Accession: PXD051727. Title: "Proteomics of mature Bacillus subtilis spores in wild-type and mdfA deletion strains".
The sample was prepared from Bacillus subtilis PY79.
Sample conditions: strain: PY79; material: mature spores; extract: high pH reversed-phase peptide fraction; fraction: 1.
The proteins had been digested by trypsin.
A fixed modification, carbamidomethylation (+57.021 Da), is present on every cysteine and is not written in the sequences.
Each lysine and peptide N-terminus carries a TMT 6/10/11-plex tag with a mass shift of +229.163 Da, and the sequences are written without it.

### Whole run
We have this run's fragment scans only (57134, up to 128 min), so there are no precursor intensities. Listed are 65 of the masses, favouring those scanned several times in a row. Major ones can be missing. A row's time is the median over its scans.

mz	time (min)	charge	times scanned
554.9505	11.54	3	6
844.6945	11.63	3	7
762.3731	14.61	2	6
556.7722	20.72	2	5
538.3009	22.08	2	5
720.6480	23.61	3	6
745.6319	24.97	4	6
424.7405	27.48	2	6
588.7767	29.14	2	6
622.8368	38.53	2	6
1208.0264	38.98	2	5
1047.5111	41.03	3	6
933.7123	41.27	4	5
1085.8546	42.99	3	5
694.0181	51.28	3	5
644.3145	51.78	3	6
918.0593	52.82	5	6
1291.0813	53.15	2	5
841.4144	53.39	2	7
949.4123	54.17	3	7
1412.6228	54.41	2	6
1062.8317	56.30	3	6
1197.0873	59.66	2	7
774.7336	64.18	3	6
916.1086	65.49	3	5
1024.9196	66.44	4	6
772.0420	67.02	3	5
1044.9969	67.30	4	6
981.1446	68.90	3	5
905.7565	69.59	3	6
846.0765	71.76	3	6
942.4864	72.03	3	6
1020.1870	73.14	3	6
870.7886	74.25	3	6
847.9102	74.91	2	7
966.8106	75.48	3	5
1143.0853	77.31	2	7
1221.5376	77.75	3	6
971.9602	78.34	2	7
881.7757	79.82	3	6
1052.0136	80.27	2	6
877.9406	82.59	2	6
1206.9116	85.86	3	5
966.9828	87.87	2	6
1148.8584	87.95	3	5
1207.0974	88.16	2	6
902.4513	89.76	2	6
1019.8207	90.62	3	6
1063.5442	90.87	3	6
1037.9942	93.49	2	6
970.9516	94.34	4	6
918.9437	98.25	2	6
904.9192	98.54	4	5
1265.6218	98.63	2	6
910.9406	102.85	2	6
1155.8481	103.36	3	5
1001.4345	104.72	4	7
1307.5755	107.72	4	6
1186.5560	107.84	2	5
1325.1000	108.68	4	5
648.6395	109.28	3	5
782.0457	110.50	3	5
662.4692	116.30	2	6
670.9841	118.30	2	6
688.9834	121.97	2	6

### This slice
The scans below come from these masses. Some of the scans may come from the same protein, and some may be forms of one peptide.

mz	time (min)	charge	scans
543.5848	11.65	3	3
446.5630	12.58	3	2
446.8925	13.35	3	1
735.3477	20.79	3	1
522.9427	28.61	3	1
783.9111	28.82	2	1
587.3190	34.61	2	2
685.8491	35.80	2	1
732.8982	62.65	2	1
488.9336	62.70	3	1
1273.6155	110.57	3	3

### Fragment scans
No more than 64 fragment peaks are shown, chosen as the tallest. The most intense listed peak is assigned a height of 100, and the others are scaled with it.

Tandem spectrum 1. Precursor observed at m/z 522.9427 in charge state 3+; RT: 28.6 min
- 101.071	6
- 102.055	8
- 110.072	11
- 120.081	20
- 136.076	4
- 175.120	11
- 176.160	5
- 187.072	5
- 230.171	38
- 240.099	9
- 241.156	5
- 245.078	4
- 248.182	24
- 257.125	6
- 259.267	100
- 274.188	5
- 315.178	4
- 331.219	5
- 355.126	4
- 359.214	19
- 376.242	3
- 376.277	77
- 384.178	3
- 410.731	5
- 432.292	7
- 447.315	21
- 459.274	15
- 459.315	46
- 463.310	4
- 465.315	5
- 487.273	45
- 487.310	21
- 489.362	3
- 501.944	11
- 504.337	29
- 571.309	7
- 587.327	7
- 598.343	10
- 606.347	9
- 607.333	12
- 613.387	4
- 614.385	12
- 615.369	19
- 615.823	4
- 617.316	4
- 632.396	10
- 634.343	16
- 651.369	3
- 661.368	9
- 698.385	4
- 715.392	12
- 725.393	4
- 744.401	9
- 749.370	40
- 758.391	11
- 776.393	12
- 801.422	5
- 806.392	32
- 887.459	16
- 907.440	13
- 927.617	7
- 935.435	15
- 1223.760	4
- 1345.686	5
Leading candidate: EQFDGEQQK
Match probability: 0.99
Peak identities: immonium Q (101.071), immonium E (102.055), immonium F (120.081), internal-GE (187.072), tag ion (230.171), internal-QQ (257.125), a1 (331.219), b1 (359.214), y1 (376.277), a2 (459.274), b2 (487.273), y2-NH3 (487.310), y2 (504.337), a3 (606.347), y3-H2O (614.385), y3-NH3 (615.369), b3-NH3 (617.316), y3 (632.396), b3 (634.343), b4 (749.370), b5 (806.392), a6 (907.440), b6 (935.435)

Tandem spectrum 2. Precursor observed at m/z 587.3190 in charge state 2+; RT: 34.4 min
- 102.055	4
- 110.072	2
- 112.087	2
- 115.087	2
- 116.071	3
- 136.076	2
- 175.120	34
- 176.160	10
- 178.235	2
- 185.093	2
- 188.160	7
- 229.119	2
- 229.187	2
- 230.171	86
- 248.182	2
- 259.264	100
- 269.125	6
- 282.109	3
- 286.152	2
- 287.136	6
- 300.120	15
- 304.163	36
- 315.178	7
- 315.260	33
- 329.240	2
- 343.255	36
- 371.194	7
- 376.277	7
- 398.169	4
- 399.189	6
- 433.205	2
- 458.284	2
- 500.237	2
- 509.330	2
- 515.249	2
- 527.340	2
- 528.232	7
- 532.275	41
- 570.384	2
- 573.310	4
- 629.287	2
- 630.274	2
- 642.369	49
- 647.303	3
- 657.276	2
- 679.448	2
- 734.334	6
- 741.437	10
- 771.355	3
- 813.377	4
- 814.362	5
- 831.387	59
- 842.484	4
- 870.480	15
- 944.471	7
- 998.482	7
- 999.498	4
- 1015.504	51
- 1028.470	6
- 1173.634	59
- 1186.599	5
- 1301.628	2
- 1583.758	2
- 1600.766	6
Leading candidate: LPSDVEER
Match probability: 0.99
Peak identities: immonium E (102.055), immonium R-NH3 (112.087), y1 (175.120), internal-PS (185.093), internal-VE (229.119), tag ion (230.171), internal-PSD-H2O (282.109), y2-H2O (286.152), y2-NH3 (287.136), internal-PSD (300.120), y2 (304.163), a1 (315.260), b1 (343.255), internal-PSDV (399.189), y3 (433.205), b3-H2O (509.330), y4-NH3 (515.249), b3 (527.340), internal-PSDVE (528.232), y4 (532.275), y5-H2O (629.287), y5-NH3 (630.274), b4 (642.369), y5 (647.303), internal-PSDVEE (657.276), y6 (734.334), b5 (741.437), y7-H2O (813.377), y7-NH3 (814.362), y7 (831.387), a6 (842.484), b6 (870.480), p (1173.634)

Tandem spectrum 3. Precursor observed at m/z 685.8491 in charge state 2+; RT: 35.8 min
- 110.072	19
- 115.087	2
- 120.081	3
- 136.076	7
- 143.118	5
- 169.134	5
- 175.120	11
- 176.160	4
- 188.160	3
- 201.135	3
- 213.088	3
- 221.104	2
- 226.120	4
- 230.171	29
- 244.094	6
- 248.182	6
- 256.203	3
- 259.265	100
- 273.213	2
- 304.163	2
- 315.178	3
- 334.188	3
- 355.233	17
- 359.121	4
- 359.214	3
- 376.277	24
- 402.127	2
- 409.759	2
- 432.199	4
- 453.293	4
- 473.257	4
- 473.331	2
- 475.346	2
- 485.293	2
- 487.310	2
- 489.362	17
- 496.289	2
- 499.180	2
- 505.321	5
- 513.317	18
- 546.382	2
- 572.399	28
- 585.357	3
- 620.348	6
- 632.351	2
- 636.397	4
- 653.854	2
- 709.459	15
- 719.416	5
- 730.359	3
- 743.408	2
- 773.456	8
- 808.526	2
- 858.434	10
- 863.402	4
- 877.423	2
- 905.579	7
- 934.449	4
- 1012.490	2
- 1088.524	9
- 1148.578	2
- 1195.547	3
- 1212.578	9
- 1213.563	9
Leading candidate: ENEQFGYVR
Match probability: 0.75
Peak identities: immonium F (120.081), immonium Y (136.076), y1 (175.120), tag ion (230.171), b1 (359.214), b2 (473.257), b4 (730.359), b5 (877.423), b6 (934.449), y8 (1012.490)

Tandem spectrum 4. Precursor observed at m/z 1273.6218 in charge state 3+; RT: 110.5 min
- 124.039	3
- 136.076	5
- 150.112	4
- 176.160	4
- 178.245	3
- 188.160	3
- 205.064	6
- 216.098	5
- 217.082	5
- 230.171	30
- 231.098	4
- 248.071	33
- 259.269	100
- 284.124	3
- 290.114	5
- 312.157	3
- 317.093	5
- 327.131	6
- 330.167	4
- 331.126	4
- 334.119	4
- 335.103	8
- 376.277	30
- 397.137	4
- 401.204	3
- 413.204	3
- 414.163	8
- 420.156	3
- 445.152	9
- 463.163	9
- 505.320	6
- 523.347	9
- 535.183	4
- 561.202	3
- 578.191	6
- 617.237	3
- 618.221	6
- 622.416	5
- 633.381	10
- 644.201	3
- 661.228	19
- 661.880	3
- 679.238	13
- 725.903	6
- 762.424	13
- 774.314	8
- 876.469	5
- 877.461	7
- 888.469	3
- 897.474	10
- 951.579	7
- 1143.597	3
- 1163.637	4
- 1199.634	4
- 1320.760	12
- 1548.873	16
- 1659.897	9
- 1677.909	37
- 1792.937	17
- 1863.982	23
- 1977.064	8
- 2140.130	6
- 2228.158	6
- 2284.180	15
Leading candidate: no peptide assigned

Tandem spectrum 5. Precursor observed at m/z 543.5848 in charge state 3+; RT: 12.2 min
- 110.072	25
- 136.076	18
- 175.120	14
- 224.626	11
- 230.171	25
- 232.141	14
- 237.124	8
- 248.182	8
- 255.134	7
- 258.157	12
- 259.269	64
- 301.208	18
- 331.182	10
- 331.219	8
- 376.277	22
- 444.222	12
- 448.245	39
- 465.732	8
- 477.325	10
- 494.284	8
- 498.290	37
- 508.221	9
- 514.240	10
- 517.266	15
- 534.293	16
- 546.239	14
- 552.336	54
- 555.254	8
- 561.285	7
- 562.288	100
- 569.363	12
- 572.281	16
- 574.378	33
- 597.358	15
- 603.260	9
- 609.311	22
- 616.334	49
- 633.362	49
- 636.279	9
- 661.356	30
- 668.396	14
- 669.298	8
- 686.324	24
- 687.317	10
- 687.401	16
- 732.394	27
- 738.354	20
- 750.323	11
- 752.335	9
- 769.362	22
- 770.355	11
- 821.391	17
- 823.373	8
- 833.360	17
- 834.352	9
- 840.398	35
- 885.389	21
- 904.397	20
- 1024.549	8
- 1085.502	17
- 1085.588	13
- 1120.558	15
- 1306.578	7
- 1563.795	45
Leading candidate: AM(+15.99)NVAM(+31.99)NQMEGR
Match probability: 0.85
Peak identities: y1 (175.120), tag ion (230.171), y2 (232.141), b1 (301.208), b2 (448.245), b3-CH4SO (498.290), a3 (534.293), b3 (562.288), b4-CH4SO (597.358), y5-NH3 (603.260), a4 (633.362), b4 (661.356), b5-CH4SO (668.396), b5 (732.394)

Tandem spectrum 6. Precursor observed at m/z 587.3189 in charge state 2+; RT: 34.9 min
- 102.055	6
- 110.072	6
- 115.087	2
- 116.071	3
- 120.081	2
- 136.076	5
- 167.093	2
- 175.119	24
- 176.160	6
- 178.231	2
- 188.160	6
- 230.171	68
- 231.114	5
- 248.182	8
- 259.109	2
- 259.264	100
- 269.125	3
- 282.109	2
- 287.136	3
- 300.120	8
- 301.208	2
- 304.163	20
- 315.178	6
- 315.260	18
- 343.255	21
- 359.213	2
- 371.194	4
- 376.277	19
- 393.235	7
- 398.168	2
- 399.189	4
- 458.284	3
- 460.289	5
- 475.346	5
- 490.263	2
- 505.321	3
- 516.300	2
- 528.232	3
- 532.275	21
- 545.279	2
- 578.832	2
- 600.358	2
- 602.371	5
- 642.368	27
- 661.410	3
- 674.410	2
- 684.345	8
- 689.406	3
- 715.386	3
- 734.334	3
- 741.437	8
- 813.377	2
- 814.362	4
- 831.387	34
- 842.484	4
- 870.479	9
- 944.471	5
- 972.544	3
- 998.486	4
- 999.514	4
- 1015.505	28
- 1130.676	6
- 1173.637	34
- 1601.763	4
The same precursor as scan 2. Shared peaks include scan 2's b4, b5, b6, y1, y2, y4, y6 and y7.
Leading candidate: LPSDVEER
Match probability: 0.99
Peak identities: immonium E (102.055), y1 (175.119), tag ion (230.171), internal-PSD-H2O (282.109), y2-NH3 (287.136), internal-PSD (300.120), y2 (304.163), a1 (315.260), b1 (343.255), internal-PSDV (399.189), internal-PSDVE (528.232), y4 (532.275), b4 (642.368), y6 (734.334), b5 (741.437), y7-H2O (813.377), y7-NH3 (814.362), y7 (831.387), a6 (842.484), b6 (870.479), b7 (999.514), p (1173.637)

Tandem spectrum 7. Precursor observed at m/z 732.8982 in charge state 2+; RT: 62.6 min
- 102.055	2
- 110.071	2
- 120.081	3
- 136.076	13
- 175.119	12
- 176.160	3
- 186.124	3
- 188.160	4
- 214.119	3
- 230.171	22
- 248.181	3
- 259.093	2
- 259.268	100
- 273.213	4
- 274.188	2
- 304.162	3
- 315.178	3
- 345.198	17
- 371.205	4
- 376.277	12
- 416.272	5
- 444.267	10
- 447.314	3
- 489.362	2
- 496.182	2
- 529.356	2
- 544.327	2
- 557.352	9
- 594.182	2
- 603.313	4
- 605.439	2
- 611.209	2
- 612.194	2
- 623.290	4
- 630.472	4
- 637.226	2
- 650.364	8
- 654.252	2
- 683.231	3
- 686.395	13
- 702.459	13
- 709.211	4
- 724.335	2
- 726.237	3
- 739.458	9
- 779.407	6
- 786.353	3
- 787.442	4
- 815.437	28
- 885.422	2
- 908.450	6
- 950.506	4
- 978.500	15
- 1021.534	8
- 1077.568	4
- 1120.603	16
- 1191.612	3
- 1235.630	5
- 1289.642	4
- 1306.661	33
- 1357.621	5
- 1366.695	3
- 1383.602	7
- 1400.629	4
Leading candidate: DVIEEYVNVR
Match probability: 0.99
Peak identities: immonium E (102.055), immonium Y (136.076), y1 (175.119), tag ion (230.171), y2 (274.188), b1 (345.198), y3-NH3 (371.205), a2 (416.272), b2 (444.267), a3 (529.356), b3 (557.352), y5 (650.364), b4 (686.395), y6 (779.407), a5 (787.442), b5 (815.437), y7 (908.450), a6 (950.506), b6 (978.500), y8 (1021.534), b7 (1077.568), y9 (1120.603), b8 (1191.612)

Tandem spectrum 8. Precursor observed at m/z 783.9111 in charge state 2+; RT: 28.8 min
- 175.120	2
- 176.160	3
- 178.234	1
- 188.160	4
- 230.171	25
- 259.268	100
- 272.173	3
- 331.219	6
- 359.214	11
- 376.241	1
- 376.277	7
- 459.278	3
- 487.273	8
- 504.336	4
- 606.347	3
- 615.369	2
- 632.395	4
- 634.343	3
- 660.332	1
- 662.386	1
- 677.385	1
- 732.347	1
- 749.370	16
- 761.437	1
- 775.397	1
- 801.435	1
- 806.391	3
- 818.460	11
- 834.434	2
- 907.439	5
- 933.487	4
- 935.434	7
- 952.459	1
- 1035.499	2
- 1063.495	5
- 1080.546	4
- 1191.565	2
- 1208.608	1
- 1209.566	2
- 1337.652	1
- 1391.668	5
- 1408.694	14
Same neutral mass as scan 1, at another charge and at about the same time. The peaks in common include scan 1's b2, b3, b4, b5, b6, y1, y2 and y3.
Leading candidate: EQFDGEQQK
Match probability: 0.99
Peak identities: tag ion (230.171), a1 (331.219), b1 (359.214), y1 (376.277), a2 (459.278), b2 (487.273), y2 (504.336), a3 (606.347), y3-NH3 (615.369), y3 (632.395), b3 (634.343), b4-NH3 (732.347), b4 (749.370), y4 (761.437), p-NH3 2+ (775.397), y5-NH3 (801.435), b5 (806.391), y5 (818.460), a6 (907.439), y6 (933.487), b6 (935.434), a7 (1035.499), b7 (1063.495), y8 (1208.608)

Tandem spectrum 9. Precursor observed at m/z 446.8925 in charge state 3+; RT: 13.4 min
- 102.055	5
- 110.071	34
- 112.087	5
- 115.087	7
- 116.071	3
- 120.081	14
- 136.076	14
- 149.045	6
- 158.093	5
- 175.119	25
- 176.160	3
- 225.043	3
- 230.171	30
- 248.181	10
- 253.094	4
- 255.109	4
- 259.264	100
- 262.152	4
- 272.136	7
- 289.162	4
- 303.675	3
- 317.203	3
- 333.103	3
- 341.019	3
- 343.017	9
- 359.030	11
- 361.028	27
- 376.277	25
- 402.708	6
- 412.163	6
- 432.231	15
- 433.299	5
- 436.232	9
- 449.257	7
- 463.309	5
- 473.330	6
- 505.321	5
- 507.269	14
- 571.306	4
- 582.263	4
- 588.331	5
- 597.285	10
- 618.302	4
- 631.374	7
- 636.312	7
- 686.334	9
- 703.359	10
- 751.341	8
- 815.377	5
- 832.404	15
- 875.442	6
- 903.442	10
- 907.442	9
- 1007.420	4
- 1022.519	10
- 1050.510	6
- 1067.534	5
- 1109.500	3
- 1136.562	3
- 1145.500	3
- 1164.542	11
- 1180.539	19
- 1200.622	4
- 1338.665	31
Leading candidate: SDRN(+0.98)EAFNR
Match probability: 0.99
Peak identities: immonium E (102.055), immonium R-NH3 (112.087), immonium F (120.081), y1-NH3 (158.093), y1 (175.119), tag ion (230.171), y2-NH3 (272.136), y2 (289.162), b1 (317.203), b2 (432.231), y3 (436.232), y4 (507.269), b3-NH3 (571.306), b3 (588.331), y5-H2O (618.302), y5 (636.312), b4-NH3 (686.334), b4 (703.359), y6 (751.341), b5-NH3 (815.377), b5 (832.404), a6 (875.442), b6 (903.442), y7 (907.442), a7 (1022.519), b7 (1050.510), a8 (1136.562), b8 (1164.542), p (1338.665)

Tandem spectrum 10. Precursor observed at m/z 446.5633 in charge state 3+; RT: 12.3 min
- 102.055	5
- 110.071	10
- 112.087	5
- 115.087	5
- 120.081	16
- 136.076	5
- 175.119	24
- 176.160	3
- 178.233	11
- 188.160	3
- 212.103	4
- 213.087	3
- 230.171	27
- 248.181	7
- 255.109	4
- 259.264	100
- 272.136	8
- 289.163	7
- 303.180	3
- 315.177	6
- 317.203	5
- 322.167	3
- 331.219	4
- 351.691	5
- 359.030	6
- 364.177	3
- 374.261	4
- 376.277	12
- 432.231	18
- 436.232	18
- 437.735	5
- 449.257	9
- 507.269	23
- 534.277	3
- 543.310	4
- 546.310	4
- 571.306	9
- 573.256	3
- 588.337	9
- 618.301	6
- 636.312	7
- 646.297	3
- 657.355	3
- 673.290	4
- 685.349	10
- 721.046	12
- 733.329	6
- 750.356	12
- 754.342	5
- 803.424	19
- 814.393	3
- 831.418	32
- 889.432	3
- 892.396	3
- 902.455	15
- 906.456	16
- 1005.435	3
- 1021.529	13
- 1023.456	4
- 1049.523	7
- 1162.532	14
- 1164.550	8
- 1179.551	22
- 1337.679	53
Compared with scan 9, this peptide measures about 0.99 Da lighter. Recurring here: scan 9's b1, b2, b3, y1, y2, y3, y4 and y5. Shifted by that mass: scan 9's b5 to 831.418, b6 to 902.455, b7 to 1049.523, y6 to 750.356, y7 to 906.456.
Leading candidate: SDRNEAFNR
Match probability: 0.99
Peak identities: immonium E (102.055), immonium R-NH3 (112.087), immonium F (120.081), y1 (175.119), tag ion (230.171), y2-NH3 (272.136), y2 (289.163), b1 (317.203), b4 2+ (351.691), b2 (432.231), y3 (436.232), y4 (507.269), b3-NH3 (571.306), b3 (588.337), y5-H2O (618.301), y5 (636.312), b4-NH3 (685.349), y6-NH3 (733.329), y6 (750.356), a5 (803.424), b5-NH3 (814.393), b5 (831.418), y7-NH3 (889.432), b6 (902.455), y7 (906.456), a7 (1021.529), b7 (1049.523), p (1337.679)

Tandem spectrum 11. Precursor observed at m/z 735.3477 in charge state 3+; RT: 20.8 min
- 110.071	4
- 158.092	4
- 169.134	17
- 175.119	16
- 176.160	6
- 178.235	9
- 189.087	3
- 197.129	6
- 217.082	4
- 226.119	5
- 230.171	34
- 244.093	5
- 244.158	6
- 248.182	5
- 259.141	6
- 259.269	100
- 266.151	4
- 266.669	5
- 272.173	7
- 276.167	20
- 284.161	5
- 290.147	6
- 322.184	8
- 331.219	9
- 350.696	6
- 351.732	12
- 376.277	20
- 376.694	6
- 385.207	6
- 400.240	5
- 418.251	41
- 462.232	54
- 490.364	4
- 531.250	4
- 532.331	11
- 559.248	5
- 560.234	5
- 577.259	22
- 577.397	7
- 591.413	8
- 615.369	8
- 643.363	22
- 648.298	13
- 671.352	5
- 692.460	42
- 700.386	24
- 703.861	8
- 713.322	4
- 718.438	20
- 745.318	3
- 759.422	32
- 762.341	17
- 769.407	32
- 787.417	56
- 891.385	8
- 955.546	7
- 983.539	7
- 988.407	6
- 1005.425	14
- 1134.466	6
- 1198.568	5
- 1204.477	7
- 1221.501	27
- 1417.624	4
Leading candidate: TSPQGSPVSENENAN(+0.98)GETR
Match probability: 0.99
Peak identities: y1-NH3 (158.092), internal-PV-CO (169.134), y1 (175.119), internal-SE-CO (189.087), internal-PV (197.129), internal-SE (217.082), internal-PQ (226.119), tag ion (230.171), internal-EN (244.093), y2-NH3 (259.141), internal-SPV-H2O (266.151), y2 (276.167), internal-SPV (284.161), b1 (331.219), b2-H2O (400.240), b2 (418.251), y4 (462.232), y5-H2O (559.248), y5-NH3 (560.234), y5 (577.259), a4 (615.369), b4 (643.363), y6 (648.298), b5 (700.386), y7-NH3 (745.318), a6 (759.422), y7 (762.341), b6-H2O (769.407), b6 (787.417), y8 (891.385), a8 (955.546), b8 (983.539), y9-NH3 (988.407), y9 (1005.425), y10 (1134.466), y11-NH3 (1204.477), y11 (1221.501), y13 (1417.624)

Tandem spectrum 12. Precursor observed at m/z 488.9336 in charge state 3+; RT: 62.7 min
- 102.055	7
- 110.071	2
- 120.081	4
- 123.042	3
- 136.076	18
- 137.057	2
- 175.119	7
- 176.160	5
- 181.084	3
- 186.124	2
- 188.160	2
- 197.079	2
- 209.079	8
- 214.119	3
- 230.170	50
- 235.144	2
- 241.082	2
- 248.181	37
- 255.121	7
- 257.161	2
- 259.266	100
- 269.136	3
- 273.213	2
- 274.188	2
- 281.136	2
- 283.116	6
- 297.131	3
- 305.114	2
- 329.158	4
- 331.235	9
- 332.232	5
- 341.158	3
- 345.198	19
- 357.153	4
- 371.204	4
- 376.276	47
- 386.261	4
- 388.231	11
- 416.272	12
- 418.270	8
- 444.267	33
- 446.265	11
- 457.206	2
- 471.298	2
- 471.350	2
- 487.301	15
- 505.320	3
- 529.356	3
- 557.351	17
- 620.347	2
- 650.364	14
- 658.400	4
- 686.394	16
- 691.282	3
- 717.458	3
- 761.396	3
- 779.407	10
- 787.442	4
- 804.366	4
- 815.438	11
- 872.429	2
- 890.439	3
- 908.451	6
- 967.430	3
Same neutral mass as scan 7, in a different charge state and at about the same time. Recurring here: that scan's b3, b4, b5, y1, y2, y5, y6 and y7.
Leading candidate: DVIEEYVNVR
Match probability: 0.99
Peak identities: immonium E (102.055), immonium Y (136.076), y1 (175.119), tag ion (230.170), y2-NH3 (257.161), y2 (274.188), b1 (345.198), y3-NH3 (371.204), y3 (388.231), a2 (416.272), b2 (444.267), y4 (487.301), a3 (529.356), b3 (557.351), y5 (650.364), a4 (658.400), b4 (686.394), y6-H2O (761.396), y6 (779.407), a5 (787.442), b5 (815.438), y7-H2O (890.439), y7 (908.451)

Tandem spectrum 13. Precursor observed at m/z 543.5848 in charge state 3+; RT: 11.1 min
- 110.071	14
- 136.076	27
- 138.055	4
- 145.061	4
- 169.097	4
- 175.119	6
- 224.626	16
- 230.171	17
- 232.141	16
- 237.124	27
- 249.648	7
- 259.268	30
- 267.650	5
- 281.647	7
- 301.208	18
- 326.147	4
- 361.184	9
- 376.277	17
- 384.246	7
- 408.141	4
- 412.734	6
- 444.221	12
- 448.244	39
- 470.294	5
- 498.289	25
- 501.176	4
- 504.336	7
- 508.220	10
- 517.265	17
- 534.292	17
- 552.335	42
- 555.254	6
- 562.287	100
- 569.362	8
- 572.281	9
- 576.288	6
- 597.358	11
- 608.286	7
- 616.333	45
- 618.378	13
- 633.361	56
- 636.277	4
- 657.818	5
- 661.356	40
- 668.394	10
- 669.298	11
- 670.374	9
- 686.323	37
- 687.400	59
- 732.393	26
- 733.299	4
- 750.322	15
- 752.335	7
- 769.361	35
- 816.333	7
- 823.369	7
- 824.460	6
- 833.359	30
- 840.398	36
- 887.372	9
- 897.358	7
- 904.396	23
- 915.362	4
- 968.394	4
Leading candidate: AM(+15.99)NVAMNQM(+31.99)EGR
Match probability: 0.50
Also possible: AM(+15.99)NVAM(+31.99)NQMEGR - 0.40
Peak identities, taking the likeliest candidate: y1 (175.119), tag ion (230.171), y2 (232.141), b1 (301.208), y3 (361.184), b2-CH4SO (384.246), b2 (448.244), b3-CH4SO (498.289), a3 (534.292), b3 (562.287), b4-CH4SO (597.358), a4 (633.361), b4 (661.356), b5-CH4SO (668.394), b5 (732.393), y7 (897.358), y8 (968.394)

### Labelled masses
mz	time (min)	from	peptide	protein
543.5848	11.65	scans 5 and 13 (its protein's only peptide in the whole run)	AM(+15.99)NVAM(+31.99)NQMEGR	mnmE (rests on one peptide)
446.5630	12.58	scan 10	SDRNEAFNR	yutC
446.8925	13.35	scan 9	SDRN(+0.98)EAFNR	yutC
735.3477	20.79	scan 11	TSPQGSPVSENENAN(+0.98)GETR	yutC
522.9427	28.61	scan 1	EQFDGEQQK	yutC
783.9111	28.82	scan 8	EQFDGEQQK	yutC
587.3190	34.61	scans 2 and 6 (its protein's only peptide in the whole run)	LPSDVEER	upp (rests on one peptide)
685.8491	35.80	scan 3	ENEQFGYVR (uncertain)	yutC, if the peptide is right
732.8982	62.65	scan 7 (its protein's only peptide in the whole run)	DVIEEYVNVR	mnmE (rests on one peptide)
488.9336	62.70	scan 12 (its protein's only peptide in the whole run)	DVIEEYVNVR	mnmE (rests on one peptide)
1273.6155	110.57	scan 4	unassigned	-

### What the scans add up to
- Scans 1, 8, 9, 10 and 11: 3 peptides of Uncharacterized lipoprotein YutC (yutC, O32128). These scans cover residues 43-51, 66-74 and 179-197 of its 210 residues. Scan 3 may belong here too.
- Scans 5, 7, 12 and 13: 2 peptides of tRNA modification GTPase MnmE (mnmE, P25811). These scans cover residues 144-155 and 258-267 of its 459 residues.